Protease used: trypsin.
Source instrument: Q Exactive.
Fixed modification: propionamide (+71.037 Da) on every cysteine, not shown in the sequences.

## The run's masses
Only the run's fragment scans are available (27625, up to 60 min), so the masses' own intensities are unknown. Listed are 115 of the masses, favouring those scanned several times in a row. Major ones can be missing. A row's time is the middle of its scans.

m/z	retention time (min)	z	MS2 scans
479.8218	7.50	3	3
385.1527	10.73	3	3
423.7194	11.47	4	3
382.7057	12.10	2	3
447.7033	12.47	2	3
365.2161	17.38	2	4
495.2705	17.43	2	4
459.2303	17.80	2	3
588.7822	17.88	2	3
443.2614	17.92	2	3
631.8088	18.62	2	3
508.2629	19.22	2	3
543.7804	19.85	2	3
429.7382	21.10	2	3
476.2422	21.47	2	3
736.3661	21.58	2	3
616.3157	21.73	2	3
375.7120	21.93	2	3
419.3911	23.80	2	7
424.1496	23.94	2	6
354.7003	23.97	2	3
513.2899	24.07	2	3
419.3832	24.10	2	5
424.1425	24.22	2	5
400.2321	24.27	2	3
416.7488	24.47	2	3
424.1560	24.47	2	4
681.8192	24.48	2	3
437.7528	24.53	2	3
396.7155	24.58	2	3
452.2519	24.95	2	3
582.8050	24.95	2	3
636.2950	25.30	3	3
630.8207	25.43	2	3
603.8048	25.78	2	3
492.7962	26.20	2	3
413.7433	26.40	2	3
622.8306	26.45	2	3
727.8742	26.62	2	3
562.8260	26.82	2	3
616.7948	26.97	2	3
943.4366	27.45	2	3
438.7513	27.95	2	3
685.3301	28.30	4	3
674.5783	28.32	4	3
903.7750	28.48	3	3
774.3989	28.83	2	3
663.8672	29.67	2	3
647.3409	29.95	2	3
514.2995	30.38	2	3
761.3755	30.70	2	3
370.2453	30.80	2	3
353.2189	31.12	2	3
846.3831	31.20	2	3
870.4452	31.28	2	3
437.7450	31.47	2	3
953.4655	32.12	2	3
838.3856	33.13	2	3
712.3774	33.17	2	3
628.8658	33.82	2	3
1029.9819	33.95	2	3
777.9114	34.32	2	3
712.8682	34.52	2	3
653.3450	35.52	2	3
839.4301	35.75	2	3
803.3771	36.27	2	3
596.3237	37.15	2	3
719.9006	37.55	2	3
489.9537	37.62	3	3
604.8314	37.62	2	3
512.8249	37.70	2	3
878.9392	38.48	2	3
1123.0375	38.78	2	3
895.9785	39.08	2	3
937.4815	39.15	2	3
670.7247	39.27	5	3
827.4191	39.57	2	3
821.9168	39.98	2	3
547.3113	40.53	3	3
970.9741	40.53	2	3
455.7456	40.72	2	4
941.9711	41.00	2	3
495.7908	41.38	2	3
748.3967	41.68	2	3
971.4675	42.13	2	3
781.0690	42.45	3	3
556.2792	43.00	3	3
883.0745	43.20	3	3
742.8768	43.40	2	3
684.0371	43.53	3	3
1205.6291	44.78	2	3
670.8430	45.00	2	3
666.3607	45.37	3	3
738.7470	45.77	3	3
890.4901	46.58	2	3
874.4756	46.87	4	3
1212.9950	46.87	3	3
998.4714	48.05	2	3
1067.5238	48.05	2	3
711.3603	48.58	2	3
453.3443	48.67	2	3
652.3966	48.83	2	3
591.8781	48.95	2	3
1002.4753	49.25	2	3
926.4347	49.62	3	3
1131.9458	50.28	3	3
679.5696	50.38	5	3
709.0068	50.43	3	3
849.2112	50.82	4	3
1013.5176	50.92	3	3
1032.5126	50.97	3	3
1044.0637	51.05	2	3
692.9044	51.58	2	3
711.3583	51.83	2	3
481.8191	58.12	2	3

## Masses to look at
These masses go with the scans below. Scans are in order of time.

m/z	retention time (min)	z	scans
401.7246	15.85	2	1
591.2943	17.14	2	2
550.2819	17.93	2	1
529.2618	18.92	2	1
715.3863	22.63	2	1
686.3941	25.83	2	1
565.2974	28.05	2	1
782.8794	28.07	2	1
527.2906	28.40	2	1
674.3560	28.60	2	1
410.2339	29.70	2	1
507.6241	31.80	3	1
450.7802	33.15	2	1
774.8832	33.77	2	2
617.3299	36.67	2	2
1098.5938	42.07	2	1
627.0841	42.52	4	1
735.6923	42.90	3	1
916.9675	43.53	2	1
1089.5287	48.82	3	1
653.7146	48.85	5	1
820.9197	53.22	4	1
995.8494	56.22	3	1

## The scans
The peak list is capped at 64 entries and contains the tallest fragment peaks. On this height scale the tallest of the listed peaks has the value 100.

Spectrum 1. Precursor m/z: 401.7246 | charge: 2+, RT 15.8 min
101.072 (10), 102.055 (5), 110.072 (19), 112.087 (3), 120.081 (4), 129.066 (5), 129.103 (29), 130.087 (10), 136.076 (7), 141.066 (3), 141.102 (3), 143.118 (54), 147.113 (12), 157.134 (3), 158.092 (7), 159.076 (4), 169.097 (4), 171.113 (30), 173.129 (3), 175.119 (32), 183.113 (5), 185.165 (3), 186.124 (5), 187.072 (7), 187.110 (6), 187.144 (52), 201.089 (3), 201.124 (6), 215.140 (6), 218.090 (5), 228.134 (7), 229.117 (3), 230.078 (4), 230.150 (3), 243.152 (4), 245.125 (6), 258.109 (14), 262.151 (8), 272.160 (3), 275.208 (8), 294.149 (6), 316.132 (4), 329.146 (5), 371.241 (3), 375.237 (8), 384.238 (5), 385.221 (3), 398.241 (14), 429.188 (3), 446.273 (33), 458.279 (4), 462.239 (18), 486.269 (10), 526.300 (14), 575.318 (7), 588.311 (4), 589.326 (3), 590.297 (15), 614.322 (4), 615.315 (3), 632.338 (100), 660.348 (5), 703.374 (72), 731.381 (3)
Peak assignments: 175.119 is y1, 262.151 is y2, 375.237 is y3, 446.273 is y4, 575.318 is y5, 632.338 is y6, 703.374 is y7, 171.113 is b2, 228.134 is b3, 158.092 is y1-NH3, 245.125 is y2-NH3, 614.322 is y6-H2O, 615.315 is y6-NH3, 143.118 is a2, 101.072 is internal AG-CO, 129.066 is internal AG, 159.076 is internal GE-CO, 173.129 is internal IS-CO, 183.113 is internal IS-H2O, 187.072 is internal GE, 201.089 is internal EA, 201.124 is internal IS, 258.109 is internal AGE, 272.160 is internal AIS, 329.146 is internal AGEA, 102.055 is imm(E), 112.087 is imm(R-NH3)
Matches:
1) VAGEAISR (90%)

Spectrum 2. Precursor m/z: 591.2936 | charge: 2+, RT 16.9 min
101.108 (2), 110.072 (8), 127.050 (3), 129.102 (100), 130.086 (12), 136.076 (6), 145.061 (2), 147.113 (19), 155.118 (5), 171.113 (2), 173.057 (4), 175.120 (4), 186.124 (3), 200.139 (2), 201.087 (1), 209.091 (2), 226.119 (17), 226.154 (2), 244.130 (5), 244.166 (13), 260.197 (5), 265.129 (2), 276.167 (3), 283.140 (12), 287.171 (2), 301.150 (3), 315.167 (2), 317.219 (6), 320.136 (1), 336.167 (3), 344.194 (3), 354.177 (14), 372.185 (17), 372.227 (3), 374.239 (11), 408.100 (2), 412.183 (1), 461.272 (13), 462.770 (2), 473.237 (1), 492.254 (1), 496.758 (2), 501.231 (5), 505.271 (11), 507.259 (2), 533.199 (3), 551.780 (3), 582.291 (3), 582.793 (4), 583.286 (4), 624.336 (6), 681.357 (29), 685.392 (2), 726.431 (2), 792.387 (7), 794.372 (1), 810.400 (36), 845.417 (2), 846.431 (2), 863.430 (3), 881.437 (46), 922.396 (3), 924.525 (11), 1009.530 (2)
Peak assignments: 147.113 is y1, 260.197 is y2, 317.219 is y3, 374.239 is y4, 461.272 is y5, 624.336 is y6, 681.357 is y7, 810.400 is y8, 881.437 is y9, 1009.530 is y10, 505.271 is y10(2+), 173.057 is b2, 301.150 is b3, 372.185 is b4, 501.231 is b5, 922.396 is b10, 129.102 is y1-H2O, 130.086 is y1-NH3, 792.387 is y8-H2O, 863.430 is y9-H2O, 496.758 is y10-NH3(2+), 283.140 is b3-H2O, 354.177 is b4-H2O, 145.061 is a2, 344.194 is a4, 473.237 is a5, 582.291 is p-H2O(2+), 171.113 is internal GL, 200.139 is internal KA, 201.087 is internal AE, 244.130 is internal DK, 315.167 is internal DKA, 101.108 is imm(K), 136.076 is imm(Y), 582.793 is p-H2O(2+) iso1
Matches:
1) GDKAEGYSGGLK (99%)

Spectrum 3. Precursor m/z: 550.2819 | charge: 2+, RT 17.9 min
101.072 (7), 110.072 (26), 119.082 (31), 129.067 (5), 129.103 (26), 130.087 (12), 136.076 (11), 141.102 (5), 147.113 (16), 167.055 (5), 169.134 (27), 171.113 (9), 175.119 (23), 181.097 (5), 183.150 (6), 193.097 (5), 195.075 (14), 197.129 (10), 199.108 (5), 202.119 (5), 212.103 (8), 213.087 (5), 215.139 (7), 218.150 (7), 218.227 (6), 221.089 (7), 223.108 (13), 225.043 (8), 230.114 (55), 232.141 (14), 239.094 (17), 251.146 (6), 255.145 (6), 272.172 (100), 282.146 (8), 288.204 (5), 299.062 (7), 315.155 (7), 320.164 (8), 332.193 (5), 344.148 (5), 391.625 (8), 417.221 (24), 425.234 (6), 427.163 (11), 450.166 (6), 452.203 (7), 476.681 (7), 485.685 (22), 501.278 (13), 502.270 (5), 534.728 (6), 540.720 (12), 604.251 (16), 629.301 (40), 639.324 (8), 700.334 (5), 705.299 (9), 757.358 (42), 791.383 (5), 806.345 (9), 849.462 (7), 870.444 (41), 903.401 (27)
Peak assignments: 175.119 is y1, 232.141 is y2, 417.221 is y4, 629.301 is y6, 315.155 is y6(2+), 700.334 is y7, 757.358 is y8, 870.444 is y9, 230.114 is b2, 212.103 is b2-H2O, 213.087 is b2-NH3, 202.119 is a2, 101.072 is imm(Q)
Matches:
1) TQLGAPDANGR (99%)

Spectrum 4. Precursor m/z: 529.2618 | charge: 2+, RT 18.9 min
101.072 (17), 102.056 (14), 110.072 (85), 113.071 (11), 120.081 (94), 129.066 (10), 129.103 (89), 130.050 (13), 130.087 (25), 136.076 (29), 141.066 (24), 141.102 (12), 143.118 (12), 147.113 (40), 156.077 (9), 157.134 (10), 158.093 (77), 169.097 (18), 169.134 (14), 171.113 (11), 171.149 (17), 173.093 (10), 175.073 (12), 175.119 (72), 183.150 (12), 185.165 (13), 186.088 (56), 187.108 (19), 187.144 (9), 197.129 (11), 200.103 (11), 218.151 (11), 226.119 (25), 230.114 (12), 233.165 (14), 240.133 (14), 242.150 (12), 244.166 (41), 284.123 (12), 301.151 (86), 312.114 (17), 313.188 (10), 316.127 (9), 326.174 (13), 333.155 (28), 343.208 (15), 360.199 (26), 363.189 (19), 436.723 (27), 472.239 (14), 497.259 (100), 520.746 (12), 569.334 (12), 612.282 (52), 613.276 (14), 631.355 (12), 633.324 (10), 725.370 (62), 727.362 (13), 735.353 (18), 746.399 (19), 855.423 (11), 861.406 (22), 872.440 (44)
Peak assignments: 175.119 is y1, 360.199 is y3, 497.259 is y4, 612.282 is y5, 725.370 is y6, 363.189 is y6(2+), 872.440 is y7, 436.723 is y7(2+), 472.239 is y8(2+), 186.088 is b2, 333.155 is b3, 316.127 is b3-NH3, 158.093 is a2, 520.746 is p-NH3(2+), 101.072 is imm(Q), 110.072 is imm(H), 120.081 is imm(F)
Matches:
1) NAFLDHGQR (99%)

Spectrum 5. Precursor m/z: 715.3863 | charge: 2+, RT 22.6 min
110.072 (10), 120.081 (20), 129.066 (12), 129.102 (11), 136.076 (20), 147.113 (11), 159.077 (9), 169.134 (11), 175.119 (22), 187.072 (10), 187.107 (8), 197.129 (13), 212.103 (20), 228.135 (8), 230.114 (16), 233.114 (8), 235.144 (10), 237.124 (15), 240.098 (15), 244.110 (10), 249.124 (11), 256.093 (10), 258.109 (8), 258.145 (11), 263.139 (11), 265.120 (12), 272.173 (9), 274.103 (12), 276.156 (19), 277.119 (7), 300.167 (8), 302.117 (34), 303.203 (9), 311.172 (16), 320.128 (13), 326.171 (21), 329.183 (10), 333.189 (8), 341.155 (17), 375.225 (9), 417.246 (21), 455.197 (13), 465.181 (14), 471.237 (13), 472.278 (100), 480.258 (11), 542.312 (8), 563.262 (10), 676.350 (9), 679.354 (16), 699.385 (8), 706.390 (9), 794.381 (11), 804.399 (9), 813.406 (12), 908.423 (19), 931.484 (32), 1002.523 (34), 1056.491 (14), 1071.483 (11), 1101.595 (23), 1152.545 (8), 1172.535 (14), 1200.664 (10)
Peak assignments: 175.119 is y1, 272.173 is y2, 931.484 is y9, 1002.523 is y10, 1101.595 is y11, 1200.664 is y12, 230.114 is b2, 329.183 is b3, 212.103 is b2-H2O, 311.172 is b3-H2O, 228.135 is internal VAG
Matches:
1) QTVVAGTATEVTPR (90%)

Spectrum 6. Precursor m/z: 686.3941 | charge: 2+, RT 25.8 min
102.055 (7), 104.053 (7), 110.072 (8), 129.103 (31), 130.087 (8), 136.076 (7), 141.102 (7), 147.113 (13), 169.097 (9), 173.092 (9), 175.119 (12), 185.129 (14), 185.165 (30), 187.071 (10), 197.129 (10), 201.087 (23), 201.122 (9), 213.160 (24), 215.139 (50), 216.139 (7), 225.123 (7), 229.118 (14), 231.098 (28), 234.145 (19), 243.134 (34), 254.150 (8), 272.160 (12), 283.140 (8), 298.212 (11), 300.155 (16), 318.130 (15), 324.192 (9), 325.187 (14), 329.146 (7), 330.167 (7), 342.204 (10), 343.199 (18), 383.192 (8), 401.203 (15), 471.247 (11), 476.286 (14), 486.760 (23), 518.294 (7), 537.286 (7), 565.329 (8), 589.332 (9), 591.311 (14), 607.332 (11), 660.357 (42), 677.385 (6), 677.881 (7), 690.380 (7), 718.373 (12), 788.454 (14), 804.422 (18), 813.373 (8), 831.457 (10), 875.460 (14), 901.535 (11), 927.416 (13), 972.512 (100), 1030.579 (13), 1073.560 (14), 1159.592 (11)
Peak assignments: 147.113 is y1, 234.145 is y2, 660.357 is y6, 788.454 is y7, 901.535 is y8, 1030.579 is y9, 565.329 is y10(2+), 243.134 is b2, 342.204 is b3, 471.247 is b4, 129.103 is y1-H2O, 130.087 is y1-NH3, 225.123 is b2-H2O, 324.192 is b3-H2O, 102.055 is a1, 215.139 is a2, 677.385 is p-H2O(2+), 677.881 is p-NH3(2+), 330.167 is internal ETV
Matches:
1) ELVELKPETVSK (99%)

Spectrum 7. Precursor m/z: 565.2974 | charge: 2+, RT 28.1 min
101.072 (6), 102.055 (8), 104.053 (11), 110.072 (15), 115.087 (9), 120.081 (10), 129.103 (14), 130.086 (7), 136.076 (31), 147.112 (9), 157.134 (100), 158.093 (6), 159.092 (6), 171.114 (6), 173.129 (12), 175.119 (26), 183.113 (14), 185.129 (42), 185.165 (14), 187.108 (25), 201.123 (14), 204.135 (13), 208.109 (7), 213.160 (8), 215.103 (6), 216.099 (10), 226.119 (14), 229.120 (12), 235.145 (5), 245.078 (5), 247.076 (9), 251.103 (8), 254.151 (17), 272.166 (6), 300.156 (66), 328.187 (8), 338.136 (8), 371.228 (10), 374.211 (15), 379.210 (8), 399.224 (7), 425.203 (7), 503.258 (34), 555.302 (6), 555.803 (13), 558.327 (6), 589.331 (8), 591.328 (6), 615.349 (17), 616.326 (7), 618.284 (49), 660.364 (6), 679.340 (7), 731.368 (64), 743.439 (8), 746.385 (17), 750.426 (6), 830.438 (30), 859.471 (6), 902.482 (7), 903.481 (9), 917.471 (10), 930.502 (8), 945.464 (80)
Peak assignments: 175.119 is y1, 374.211 is y4, 503.258 is y5, 618.284 is y6, 731.368 is y7, 830.438 is y8, 945.464 is y9, 185.129 is b2, 300.156 is b3, 399.224 is b4, 158.093 is y1-NH3, 157.134 is a2, 371.228 is a4, 185.165 is internal VI-CO, 187.108 is internal DV-CO, 213.160 is internal VI, 215.103 is internal DV, 229.120 is internal ID, 245.078 is internal DE, 328.187 is internal IDV, 102.055 is imm(E)
Matches:
1) AIDVIDEAGAR (99%)
Another precursor seems to contribute: VTAIMGPSGIGK (2+, m/z 565.82): 147.112 is y1, 201.123 is b2, 204.135 is y2, 558.327 is y6, 615.349 is y7, 746.385 is y8, 859.471 is y9, 930.502 is y10

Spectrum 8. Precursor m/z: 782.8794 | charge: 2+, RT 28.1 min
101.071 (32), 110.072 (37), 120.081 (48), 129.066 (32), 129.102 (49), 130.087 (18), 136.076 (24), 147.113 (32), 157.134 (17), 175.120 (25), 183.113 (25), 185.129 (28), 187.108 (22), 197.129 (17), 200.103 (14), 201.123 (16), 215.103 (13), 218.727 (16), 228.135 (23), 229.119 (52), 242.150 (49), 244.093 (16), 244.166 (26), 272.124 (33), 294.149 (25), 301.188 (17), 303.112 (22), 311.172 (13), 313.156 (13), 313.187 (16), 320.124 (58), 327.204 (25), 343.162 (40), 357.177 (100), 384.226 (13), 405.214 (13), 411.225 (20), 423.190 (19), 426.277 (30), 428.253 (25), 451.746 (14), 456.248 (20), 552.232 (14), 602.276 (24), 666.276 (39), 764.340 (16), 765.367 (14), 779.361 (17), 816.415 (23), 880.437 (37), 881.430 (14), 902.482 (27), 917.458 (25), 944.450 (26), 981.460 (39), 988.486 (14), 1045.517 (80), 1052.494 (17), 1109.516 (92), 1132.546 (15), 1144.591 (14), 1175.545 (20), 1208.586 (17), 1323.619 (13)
Peak assignments: 147.113 is y1, 294.149 is y2, 423.190 is y3, 552.232 is y4, 666.276 is y5, 779.361 is y6, 981.460 is y8, 1052.494 is y9, 1109.516 is y10, 1208.586 is y11, 1323.619 is y12, 129.066 is b2, 242.150 is b3, 357.177 is b4, 456.248 is b5, 129.102 is y1-H2O, 130.087 is y1-NH3, 602.276 is y5-CH4SO, 816.415 is y7-CH4SO, 917.458 is y8-CH4SO, 1045.517 is y10-CH4SO, 1144.591 is y11-CH4SO, 101.071 is a2, 428.253 is a5, 228.135 is internal VGA, 272.124 is internal DVG, 343.162 is internal DVGA
Matches:
1) GALDVGATTINEEM[+15.9949]K (99%)

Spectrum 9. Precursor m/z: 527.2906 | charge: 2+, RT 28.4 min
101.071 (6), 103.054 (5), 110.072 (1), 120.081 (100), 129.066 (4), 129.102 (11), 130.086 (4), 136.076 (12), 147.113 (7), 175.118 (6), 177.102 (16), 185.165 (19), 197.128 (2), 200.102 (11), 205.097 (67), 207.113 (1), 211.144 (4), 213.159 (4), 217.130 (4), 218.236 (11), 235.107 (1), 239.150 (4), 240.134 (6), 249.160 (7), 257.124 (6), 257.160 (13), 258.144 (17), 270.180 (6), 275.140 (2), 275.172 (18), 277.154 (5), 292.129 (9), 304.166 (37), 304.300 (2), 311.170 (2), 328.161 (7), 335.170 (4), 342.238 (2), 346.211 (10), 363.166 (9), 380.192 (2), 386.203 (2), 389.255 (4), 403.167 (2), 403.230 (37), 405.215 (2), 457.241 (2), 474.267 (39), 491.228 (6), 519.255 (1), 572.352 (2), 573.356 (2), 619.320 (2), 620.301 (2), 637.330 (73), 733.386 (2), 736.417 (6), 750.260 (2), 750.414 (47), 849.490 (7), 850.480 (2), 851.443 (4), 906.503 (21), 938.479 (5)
Peak assignments: 147.113 is y1, 275.172 is y2, 346.211 is y3, 403.230 is y4, 474.267 is y5, 637.330 is y6, 750.414 is y7, 849.490 is y8, 906.503 is y9, 205.097 is b2, 304.166 is b3, 129.102 is y1-H2O, 130.086 is y1-NH3, 257.160 is y2-H2O, 258.144 is y2-NH3, 386.203 is y4-NH3, 457.241 is y5-NH3, 620.301 is y6-NH3, 733.386 is y7-NH3, 177.102 is a2, 129.066 is internal AG, 185.165 is internal VI-CO, 200.102 is internal AQ, 207.113 is internal YA-CO, 213.159 is internal VI, 235.107 is internal YA, 249.160 is internal IY-CO, 257.124 is internal GAQ, 270.180 is internal GVI, 277.154 is internal IY, 292.129 is internal YAG, 328.161 is internal AGAQ, 363.166 is internal YAGA, 405.215 is internal IYAG, 101.071 is imm(Q), 120.081 is imm(F), 136.076 is imm(Y)
Matches:
1) FGVIYAGAQK (99%)

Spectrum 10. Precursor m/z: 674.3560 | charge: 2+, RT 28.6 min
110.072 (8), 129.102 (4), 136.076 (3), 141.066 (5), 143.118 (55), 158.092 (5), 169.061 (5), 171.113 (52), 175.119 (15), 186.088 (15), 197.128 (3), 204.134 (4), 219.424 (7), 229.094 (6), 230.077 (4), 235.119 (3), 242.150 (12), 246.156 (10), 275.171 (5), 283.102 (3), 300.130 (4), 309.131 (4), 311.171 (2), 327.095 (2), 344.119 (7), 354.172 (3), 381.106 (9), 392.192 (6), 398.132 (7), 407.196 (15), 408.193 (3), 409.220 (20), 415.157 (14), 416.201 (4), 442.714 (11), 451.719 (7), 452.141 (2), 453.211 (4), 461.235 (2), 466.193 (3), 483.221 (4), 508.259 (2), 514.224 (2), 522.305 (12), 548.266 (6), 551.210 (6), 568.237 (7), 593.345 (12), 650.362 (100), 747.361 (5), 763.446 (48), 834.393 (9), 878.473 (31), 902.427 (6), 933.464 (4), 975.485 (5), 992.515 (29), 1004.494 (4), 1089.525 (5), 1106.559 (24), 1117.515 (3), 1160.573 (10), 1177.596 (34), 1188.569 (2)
Peak assignments: 175.119 is y1, 246.156 is y2, 409.220 is y3, 522.305 is y4, 593.345 is y5, 650.362 is y6, 763.446 is y7, 878.473 is y8, 992.515 is y9, 1106.559 is y10, 1177.596 is y11, 171.113 is b2, 242.150 is b3, 158.092 is y1-NH3, 392.192 is y3-NH3, 975.485 is y9-NH3, 1089.525 is y10-NH3, 1160.573 is y11-NH3, 453.211 is b5-NH3, 568.237 is b6-NH3, 143.118 is a2, 186.088 is internal AN, 229.094 is internal NN, 230.077 is internal ND, 300.130 is internal ANN, 344.119 is internal NND, 415.157 is internal ANND, 136.076 is imm(Y)
Matches:
1) AVANNDIGAIYAR (99%)

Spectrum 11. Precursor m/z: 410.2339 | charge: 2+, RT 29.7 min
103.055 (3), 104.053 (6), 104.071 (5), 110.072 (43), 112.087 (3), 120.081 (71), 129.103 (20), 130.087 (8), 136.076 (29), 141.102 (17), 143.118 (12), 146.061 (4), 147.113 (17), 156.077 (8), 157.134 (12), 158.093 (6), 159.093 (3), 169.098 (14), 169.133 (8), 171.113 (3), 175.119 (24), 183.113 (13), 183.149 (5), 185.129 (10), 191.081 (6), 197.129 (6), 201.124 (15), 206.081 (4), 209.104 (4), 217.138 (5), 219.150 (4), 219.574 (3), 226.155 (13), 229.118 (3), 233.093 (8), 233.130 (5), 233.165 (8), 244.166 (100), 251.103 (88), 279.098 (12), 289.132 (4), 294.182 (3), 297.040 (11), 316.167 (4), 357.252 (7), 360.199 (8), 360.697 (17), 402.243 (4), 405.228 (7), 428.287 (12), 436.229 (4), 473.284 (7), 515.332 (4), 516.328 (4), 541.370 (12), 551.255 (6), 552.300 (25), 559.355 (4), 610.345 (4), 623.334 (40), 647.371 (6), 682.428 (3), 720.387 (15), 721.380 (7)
Peak assignments: 175.119 is y1, 405.228 is y3, 552.300 is y4, 623.334 is y5, 720.387 is y6, 360.697 is y6(2+), 197.129 is b2, 158.093 is y1-NH3, 289.132 is y2-NH3, 169.133 is a2, 316.167 is internal PAF, 104.053 is imm(M), 112.087 is imm(R-NH3), 120.081 is imm(F)
Matches:
1) VPAFVMR (98%)

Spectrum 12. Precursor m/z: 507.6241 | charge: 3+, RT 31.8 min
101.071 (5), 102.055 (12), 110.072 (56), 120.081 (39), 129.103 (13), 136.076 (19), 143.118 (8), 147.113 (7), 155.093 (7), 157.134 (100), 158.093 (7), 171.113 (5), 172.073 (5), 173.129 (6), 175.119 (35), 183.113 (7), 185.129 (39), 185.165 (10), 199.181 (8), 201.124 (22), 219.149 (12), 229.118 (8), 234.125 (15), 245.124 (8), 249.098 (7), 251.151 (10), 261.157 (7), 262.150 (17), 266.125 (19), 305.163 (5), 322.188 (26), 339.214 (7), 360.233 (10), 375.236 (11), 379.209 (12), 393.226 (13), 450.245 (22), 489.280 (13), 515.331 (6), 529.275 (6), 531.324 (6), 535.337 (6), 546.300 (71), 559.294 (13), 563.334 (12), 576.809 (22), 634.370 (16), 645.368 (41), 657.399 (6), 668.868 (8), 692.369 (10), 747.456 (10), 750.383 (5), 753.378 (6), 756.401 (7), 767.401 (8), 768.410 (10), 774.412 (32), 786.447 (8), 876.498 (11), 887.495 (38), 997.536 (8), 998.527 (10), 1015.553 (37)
Peak assignments: 175.119 is y1, 262.150 is y2, 375.236 is y3, 489.280 is y4, 546.300 is y5, 645.368 is y6, 774.412 is y7, 887.495 is y8, 1015.553 is y9, 576.809 is y10(2+), 668.868 is y12(2+), 185.129 is b2, 634.370 is b6, 747.456 is b7, 876.498 is b8, 158.093 is y1-NH3, 245.124 is y2-NH3, 529.275 is y5-NH3, 756.401 is y7-H2O, 997.536 is y9-H2O, 998.527 is y9-NH3, 157.134 is a2, 172.073 is internal GN, 173.129 is internal IS-CO, 183.113 is internal IS-H2O, 201.124 is internal IS, 229.118 is internal EV, 251.151 is internal LH, 266.125 is internal HQ, 322.188 is internal ALH, 379.209 is internal LHQ, 450.245 is internal ALHQ, 101.071 is imm(Q), 102.055 is imm(E), 110.072 is imm(H)
Matches:
1) ALALHQIEVGNISR (99%)

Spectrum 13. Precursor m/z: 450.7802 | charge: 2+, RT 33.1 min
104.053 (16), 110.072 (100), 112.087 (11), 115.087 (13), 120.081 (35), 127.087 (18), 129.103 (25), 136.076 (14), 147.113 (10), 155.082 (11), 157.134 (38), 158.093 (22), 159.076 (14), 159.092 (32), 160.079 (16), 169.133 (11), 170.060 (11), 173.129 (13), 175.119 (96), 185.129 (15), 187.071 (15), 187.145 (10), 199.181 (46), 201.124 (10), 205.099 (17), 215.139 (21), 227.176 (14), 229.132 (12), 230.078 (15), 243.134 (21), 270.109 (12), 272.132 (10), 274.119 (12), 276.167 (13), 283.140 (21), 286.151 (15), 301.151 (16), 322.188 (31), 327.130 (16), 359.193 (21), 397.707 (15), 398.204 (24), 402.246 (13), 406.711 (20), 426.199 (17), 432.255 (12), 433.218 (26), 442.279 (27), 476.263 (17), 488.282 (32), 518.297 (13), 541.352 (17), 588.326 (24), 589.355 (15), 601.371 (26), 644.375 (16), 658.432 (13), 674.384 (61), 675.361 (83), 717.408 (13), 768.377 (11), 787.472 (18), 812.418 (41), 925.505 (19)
Peak assignments: 175.119 is y1, 432.255 is y3, 674.384 is y5, 787.472 is y6, 227.176 is b2, 158.093 is y1-NH3, 199.181 is a2, 112.087 is imm(R-NH3)
Matches:
1) LIIEEKR (50%)
2) LLGVLETR (20%)
3) anything else (30%)
More than one peptide fits the precursor and some of the fragments.

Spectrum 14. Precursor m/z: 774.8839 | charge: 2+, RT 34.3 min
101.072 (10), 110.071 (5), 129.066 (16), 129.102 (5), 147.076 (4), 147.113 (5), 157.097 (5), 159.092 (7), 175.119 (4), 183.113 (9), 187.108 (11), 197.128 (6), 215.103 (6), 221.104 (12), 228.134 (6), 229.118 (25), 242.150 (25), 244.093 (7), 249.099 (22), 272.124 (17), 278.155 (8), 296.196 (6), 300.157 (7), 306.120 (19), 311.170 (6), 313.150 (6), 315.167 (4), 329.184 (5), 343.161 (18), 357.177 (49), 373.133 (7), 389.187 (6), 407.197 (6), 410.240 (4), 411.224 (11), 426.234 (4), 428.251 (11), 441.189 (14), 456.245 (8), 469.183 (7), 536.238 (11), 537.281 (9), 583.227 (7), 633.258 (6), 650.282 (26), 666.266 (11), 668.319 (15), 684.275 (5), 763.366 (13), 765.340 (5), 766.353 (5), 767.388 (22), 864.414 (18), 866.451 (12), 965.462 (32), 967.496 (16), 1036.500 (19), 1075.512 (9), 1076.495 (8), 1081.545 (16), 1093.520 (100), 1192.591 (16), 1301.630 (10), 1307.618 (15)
Compared with scan 8, this peptide measures about 15.99 Da lighter. Shared peaks include that scan's b2, b3, b4, b5 and y1. Moved by the same mass: scan 8's y2 to 278.155, y3 to 407.197, y4 to 536.238, y5 to 650.282, y6 to 763.366.
Peak assignments: 147.113 is y1, 278.155 is y2, 407.197 is y3, 536.238 is y4, 650.282 is y5, 763.366 is y6, 864.414 is y7, 965.462 is y8, 1036.500 is y9, 1093.520 is y10, 1192.591 is y11, 1307.618 is y12, 129.066 is b2, 242.150 is b3, 357.177 is b4, 456.245 is b5, 129.102 is y1-H2O, 389.187 is y3-H2O, 633.258 is y5-NH3, 1075.512 is y10-H2O, 1076.495 is y10-NH3, 101.072 is a2, 329.184 is a4, 428.251 is a5, 157.097 is internal VG, 187.108 is internal DV-CO, 215.103 is internal DV, 228.134 is internal IN, 229.118 is internal LD, 244.093 is internal NE, 272.124 is internal DVG, 300.157 is internal ALD, 343.161 is internal DVGA, 373.133 is internal NEE
Matches:
1) GALDVGATTINEEMK (99%)

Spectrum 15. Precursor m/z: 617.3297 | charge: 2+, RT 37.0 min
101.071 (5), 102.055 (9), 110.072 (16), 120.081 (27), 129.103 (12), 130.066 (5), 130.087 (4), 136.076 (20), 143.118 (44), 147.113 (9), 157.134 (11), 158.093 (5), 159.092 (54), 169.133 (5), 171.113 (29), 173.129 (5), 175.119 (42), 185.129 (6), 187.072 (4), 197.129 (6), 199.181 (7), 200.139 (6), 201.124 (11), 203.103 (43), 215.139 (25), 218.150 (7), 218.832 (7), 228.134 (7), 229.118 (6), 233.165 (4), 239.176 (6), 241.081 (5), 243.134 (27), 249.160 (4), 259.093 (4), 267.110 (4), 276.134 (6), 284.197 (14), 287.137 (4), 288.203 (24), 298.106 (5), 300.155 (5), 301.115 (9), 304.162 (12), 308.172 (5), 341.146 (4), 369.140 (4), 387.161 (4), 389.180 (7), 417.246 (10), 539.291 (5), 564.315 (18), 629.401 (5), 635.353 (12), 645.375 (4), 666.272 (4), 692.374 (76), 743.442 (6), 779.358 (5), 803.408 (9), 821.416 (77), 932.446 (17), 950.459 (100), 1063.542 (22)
Peak assignments: 175.119 is y1, 304.162 is y2, 417.246 is y3, 564.315 is y4, 635.353 is y5, 692.374 is y6, 821.416 is y7, 950.459 is y8, 1063.542 is y9, 171.113 is b2, 284.197 is b3, 158.093 is y1-NH3, 287.137 is y2-NH3, 803.408 is y7-H2O, 932.446 is y8-H2O, 143.118 is a2, 187.072 is internal EG, 215.139 is internal IE-CO, 241.081 is internal EE-H2O, 243.134 is internal IE, 259.093 is internal EE, 276.134 is internal GAF, 102.055 is imm(E), 120.081 is imm(F)
Matches:
1) GLIEEGAFIER (99%)

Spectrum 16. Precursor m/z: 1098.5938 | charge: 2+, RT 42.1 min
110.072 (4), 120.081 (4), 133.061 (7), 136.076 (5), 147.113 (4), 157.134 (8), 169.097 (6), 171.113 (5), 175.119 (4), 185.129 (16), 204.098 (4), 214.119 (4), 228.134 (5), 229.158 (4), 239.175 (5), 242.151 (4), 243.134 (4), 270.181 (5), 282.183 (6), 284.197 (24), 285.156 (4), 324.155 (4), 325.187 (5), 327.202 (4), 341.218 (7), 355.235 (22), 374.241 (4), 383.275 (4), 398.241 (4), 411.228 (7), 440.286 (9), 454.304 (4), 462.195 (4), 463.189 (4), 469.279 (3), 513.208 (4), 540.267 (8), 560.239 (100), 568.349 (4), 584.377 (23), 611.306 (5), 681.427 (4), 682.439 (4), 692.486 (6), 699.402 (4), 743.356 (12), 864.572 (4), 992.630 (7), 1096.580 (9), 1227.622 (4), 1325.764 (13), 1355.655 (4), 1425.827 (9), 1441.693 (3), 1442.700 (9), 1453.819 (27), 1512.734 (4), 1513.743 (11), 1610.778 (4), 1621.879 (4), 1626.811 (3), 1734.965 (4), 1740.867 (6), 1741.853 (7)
Peak assignments: 133.061 is y1, 204.098 is y2, 743.356 is y7, 383.275 is b3, 692.486 is b6, 864.572 is b8, 992.630 is b9, 1325.764 is b12, 1453.819 is b13, 1734.965 is b16, 1425.827 is a13, 120.081 is imm(F)
Matches:
1) ILRPLVTAQFGEQPALEEAN (99%)

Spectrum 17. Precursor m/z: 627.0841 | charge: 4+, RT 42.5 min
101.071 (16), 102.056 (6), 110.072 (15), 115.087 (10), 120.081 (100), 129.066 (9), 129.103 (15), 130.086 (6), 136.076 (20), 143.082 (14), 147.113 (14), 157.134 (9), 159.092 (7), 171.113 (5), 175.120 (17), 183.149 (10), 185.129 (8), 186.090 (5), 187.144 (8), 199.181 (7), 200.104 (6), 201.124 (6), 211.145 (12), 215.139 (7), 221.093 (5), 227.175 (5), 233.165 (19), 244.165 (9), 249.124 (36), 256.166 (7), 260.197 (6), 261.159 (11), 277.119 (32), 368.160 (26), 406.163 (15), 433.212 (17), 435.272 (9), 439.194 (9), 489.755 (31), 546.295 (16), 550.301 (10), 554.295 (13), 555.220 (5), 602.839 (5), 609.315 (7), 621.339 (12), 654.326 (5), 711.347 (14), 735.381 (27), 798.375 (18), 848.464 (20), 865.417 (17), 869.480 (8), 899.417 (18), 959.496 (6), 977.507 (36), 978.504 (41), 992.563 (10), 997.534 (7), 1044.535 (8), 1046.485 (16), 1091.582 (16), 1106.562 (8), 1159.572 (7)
Peak assignments: 147.113 is y1, 244.165 is y2, 654.326 is y6, 711.347 is y7, 798.375 is y8, 899.417 is y9, 1046.485 is y10, 1159.572 is y11, 143.082 is b2, 256.166 is b3, 978.504 is b9, 489.755 is b9(2+), 129.103 is y1-H2O, 130.086 is y1-NH3, 115.087 is a2, 101.071 is imm(Q), 102.056 is imm(E), 110.072 is imm(H), 120.081 is imm(F)
Matches:
1) AALPQRPEDAALILFTSGSEGHPK (90%)

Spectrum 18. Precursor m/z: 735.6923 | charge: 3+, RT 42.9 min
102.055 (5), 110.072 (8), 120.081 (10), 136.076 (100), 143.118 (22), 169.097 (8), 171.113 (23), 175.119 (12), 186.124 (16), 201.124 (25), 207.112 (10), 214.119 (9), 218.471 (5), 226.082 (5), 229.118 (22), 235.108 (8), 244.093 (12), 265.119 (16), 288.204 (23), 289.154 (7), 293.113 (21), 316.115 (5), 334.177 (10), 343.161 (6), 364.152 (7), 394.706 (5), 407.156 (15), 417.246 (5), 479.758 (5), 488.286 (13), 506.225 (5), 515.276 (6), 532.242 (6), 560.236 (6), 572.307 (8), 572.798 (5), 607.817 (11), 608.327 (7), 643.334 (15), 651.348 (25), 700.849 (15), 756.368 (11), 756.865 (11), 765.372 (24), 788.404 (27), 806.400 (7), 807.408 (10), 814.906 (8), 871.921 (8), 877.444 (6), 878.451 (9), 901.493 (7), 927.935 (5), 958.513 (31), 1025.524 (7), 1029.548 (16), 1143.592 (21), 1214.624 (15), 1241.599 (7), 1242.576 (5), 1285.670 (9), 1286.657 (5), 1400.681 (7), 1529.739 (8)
Peak assignments: 175.119 is y1, 288.204 is y2, 417.246 is y3, 488.286 is y4, 651.348 is y5, 788.404 is y6, 394.706 is y6(2+), 901.493 is y7, 958.513 is y8, 479.758 is y8(2+), 1029.548 is y9, 515.276 is y9(2+), 1143.592 is y10, 572.307 is y10(2+), 1214.624 is y11, 607.817 is y11(2+), 1285.670 is y12, 643.334 is y12(2+), 1400.681 is y13, 700.849 is y13(2+), 1529.739 is y14, 765.372 is y14(2+), 814.906 is y15(2+), 871.921 is y16(2+), 171.113 is b2, 334.177 is b3, 756.368 is y14-H2O(2+), 756.865 is y14-NH3(2+), 806.400 is y15-NH3(2+), 927.935 is y17-NH3(2+), 560.236 is b5-NH3, 143.118 is a2, 186.124 is internal NV-CO, 201.124 is internal VE-CO, 207.112 is internal AY-CO, 214.119 is internal NV, 226.082 is internal EN-H2O, 229.118 is internal VE, 235.108 is internal AY, 244.093 is internal EN, 265.119 is internal YE-CO, 293.113 is internal YE, 316.115 is internal EDA, 343.161 is internal ENV, 364.152 is internal AYE, 407.156 is internal YEN, 506.225 is internal YENV, 102.055 is imm(E), 110.072 is imm(H), 136.076 is imm(Y)
Matches:
1) VAYENVEDAANAGLHYAELR (99%)

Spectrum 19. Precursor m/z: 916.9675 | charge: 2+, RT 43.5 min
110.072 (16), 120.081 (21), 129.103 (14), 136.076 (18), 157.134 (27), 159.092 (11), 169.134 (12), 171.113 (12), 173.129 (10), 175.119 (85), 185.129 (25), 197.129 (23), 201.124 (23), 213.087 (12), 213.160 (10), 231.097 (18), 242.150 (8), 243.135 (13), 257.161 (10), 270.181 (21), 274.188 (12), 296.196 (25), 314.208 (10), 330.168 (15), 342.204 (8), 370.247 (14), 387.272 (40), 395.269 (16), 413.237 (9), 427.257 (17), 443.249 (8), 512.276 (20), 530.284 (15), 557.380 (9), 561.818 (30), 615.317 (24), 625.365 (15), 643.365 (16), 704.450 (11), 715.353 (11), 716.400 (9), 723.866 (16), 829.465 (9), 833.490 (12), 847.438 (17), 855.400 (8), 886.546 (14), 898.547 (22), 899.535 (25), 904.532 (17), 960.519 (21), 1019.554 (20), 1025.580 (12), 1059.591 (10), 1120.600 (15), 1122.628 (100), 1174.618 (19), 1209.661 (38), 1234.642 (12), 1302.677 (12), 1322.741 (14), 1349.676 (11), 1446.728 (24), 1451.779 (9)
Peak assignments: 175.119 is y1, 274.188 is y2, 387.272 is y3, 557.380 is y5, 704.450 is y6, 833.490 is y7, 904.532 is y8, 1019.554 is y9, 1120.600 is y10, 1234.642 is y11, 1349.676 is y12, 1446.728 is y13, 723.866 is y13(2+), 185.129 is b2, 257.161 is y2-NH3, 370.247 is y3-NH3, 715.353 is y13-NH3(2+), 157.134 is a2, 120.081 is imm(F)
Matches:
1) ALSDPDNTDAEFAVLVR (90%)

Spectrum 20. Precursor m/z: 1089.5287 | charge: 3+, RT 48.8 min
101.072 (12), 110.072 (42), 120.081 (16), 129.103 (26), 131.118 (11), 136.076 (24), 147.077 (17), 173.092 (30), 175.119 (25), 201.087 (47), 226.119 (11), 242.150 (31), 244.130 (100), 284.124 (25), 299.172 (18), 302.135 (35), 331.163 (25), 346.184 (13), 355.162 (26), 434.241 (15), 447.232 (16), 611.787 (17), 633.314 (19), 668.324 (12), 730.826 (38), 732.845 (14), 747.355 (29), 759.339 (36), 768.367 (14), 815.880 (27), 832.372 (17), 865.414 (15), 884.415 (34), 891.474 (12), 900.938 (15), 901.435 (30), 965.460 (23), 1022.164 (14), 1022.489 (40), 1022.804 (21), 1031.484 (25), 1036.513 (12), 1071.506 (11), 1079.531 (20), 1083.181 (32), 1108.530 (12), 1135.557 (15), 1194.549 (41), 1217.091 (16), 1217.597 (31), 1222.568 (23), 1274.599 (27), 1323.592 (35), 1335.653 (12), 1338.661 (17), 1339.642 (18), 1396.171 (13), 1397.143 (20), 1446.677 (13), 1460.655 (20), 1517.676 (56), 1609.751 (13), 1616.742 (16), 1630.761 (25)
Peak assignments: 175.119 is y1, 346.184 is y3, 447.232 is y4, 633.314 is y5, 747.355 is y6, 884.415 is y7, 1031.484 is y8, 1194.549 is y9, 1323.592 is y10, 1460.655 is y11, 730.826 is y11(2+), 1517.676 is y12, 759.339 is y12(2+), 1630.761 is y13, 815.880 is y13(2+), 865.414 is y14(2+), 900.938 is y15(2+), 965.460 is y16(2+), 1135.557 is y19(2+), 1217.091 is y20(2+), 1274.599 is y21(2+), 1338.661 is y22(2+), 1396.171 is y23(2+), 1446.677 is y24(2+), 1022.164 is y26(3+), 201.087 is b2, 302.135 is b3, 832.372 is b8, 1108.530 is b10, 1222.568 is b11, 611.787 is b11(2+), 1335.653 is b12, 668.324 is b12(2+), 732.845 is b13(2+), 768.367 is b14(2+), 284.124 is b3-H2O, 355.162 is b4-H2O, 173.092 is a2, 1083.181 is p-NH3(3+), 244.130 is internal DK, 110.072 is imm(H), 120.081 is imm(F), 136.076 is imm(Y), 901.435 is y15(2+) iso1, 1022.489 is y26(3+) iso1, 1217.597 is y20(2+) iso1
Matches:
1) AETATDKDYLNIEAVIGHEYFHNWTGNR selected as M+2 (90%)

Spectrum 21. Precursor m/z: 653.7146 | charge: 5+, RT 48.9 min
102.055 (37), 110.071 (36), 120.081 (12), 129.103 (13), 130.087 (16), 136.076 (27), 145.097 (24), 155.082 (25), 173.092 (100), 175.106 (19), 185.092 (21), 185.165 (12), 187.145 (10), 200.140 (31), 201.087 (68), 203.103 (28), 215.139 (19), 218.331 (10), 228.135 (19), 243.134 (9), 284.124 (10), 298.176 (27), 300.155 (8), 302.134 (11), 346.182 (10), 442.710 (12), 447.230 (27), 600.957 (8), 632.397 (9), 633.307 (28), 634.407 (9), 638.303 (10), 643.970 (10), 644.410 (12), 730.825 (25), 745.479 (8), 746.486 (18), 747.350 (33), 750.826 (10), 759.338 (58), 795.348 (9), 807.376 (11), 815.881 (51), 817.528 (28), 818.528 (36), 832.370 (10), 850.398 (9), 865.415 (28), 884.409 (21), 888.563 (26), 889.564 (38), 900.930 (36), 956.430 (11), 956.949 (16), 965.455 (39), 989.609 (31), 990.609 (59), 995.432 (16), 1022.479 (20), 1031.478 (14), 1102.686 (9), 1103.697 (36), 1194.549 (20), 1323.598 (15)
Peak assignments: 346.182 is y3, 447.230 is y4, 633.307 is y5, 747.350 is y6, 884.409 is y7, 442.710 is y7(2+), 1031.478 is y8, 1194.549 is y9, 1323.598 is y10, 730.825 is y11(2+), 759.338 is y12(2+), 815.881 is y13(2+), 865.415 is y14(2+), 900.930 is y15(2+), 600.957 is y15(3+), 965.455 is y16(2+), 643.970 is y16(3+), 201.087 is b2, 302.134 is b3, 832.370 is b8, 995.432 is b9, 750.826 is y12-NH3(2+), 807.376 is y13-NH3(2+), 956.949 is y16-NH3(2+), 284.124 is b3-H2O, 173.092 is a2, 200.140 is internal LN-CO, 215.139 is internal IE-CO, 228.135 is internal LN, 243.134 is internal IE, 300.155 is internal EAV, 102.055 is imm(E), 110.071 is imm(H), 120.081 is imm(F), 136.076 is imm(Y)
Matches:
1) AETATDKDYLNIEAVIGHEYFHNWTGNR (99%)

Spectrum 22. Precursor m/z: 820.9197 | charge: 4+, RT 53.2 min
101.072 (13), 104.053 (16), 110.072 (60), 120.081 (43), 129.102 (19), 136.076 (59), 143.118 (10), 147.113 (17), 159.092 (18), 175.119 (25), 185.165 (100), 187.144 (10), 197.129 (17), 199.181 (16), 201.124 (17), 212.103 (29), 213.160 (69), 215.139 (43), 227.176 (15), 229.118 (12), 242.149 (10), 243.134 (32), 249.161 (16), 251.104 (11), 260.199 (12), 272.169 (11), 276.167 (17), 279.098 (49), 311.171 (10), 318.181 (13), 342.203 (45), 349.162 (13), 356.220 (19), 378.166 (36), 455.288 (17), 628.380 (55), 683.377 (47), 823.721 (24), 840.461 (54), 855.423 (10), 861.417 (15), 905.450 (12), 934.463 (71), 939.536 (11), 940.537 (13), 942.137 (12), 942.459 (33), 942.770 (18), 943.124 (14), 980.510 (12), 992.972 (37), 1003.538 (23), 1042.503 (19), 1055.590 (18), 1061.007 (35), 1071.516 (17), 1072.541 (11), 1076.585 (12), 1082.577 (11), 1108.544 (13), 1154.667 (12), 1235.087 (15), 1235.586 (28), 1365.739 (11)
Peak assignments: 175.119 is y1, 272.169 is y2, 934.463 is y8, 1071.516 is y9, 1061.007 is y17(2+), 1235.087 is y20(2+), 823.721 is y20(3+), 861.417 is y21(3+), 942.137 is y23(3+), 213.160 is b2, 342.203 is b3, 455.288 is b4, 185.165 is a2, 318.181 is internal FVA, 349.162 is internal PNH, 356.220 is internal EII, 378.166 is internal EFT, 101.072 is imm(Q), 110.072 is imm(H), 120.081 is imm(F), 159.092 is imm(W), 1235.586 is y20(2+) iso1
Matches:
1) LVEIIELPNHPWFVACQFHPEFTSTPR selected as M+2 (85%)
2) anything else (15%)

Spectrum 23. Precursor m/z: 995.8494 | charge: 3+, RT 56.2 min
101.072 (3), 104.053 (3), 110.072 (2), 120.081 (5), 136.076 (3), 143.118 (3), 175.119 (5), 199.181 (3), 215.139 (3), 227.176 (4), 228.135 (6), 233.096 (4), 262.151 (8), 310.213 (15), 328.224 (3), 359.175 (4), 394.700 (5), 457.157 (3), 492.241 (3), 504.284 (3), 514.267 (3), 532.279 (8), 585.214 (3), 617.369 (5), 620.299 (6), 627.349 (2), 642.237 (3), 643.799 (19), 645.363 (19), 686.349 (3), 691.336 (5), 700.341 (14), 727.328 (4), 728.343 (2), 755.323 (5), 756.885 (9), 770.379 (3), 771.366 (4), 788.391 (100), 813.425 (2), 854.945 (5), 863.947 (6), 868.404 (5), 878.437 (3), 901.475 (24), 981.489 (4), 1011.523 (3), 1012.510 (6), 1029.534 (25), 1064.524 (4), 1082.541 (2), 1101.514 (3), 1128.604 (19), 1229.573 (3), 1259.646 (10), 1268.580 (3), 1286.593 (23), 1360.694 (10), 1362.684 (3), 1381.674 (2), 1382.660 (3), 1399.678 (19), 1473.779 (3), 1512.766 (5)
Peak assignments: 175.119 is y1, 262.151 is y2, 492.241 is y4, 620.299 is y6, 691.336 is y7, 788.391 is y8, 394.700 is y8(2+), 901.475 is y9, 1029.534 is y10, 1128.604 is y11, 1259.646 is y12, 1360.694 is y13, 1473.779 is y14, 532.279 is b5, 645.363 is b6, 1101.514 is b10, 1229.573 is b11, 1286.593 is b12, 1399.678 is b13, 1512.766 is b14, 770.379 is y8-H2O, 771.366 is y8-NH3, 1011.523 is y10-H2O, 1012.510 is y10-NH3, 514.267 is b5-H2O, 627.349 is b6-H2O, 1268.580 is b12-H2O, 1381.674 is b13-H2O, 1382.660 is b13-NH3, 504.284 is a5, 617.369 is a6, 199.181 is internal IL-CO, 215.139 is internal LT, 227.176 is internal IL, 228.135 is internal VQ, 233.096 is internal TM, 310.213 is internal LLT-H2O, 328.224 is internal LLT, 359.175 is internal MVQ, 457.157 is internal PDED, 585.214 is internal PDEDQ, 642.237 is internal PDEDQG, 101.072 is imm(Q), 104.053 is imm(M), 120.081 is imm(F)
Matches:
1) LPSSFLPDEDQGILLTMVQLPAGATESR (98%)

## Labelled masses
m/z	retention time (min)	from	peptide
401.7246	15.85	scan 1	VAGEAISR
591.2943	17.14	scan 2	GDKAEGYSGGLK
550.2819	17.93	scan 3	TQLGAPDANGR
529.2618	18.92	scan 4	NAFLDHGQR
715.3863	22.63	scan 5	QTVVAGTATEVTPR
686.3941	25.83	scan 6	ELVELKPETVSK
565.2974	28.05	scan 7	AIDVIDEAGAR
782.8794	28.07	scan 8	GALDVGATTINEEM[+15.9949]K
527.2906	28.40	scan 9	FGVIYAGAQK
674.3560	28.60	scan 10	AVANNDIGAIYAR
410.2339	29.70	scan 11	VPAFVMR
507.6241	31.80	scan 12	ALALHQIEVGNISR
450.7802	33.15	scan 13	LIIEEKR (uncertain)
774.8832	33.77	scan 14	GALDVGATTINEEMK
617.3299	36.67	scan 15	GLIEEGAFIER
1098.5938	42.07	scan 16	ILRPLVTAQFGEQPALEEAN
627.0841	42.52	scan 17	AALPQRPEDAALILFTSGSEGHPK
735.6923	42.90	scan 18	VAYENVEDAANAGLHYAELR
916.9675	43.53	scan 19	ALSDPDNTDAEFAVLVR
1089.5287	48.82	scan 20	AETATDKDYLNIEAVIGHEYFHNWTGNR selected as M+2
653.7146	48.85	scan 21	AETATDKDYLNIEAVIGHEYFHNWTGNR
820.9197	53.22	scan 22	LVEIIELPNHPWFVACQFHPEFTSTPR selected as M+2
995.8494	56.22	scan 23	LPSSFLPDEDQGILLTMVQLPAGATESR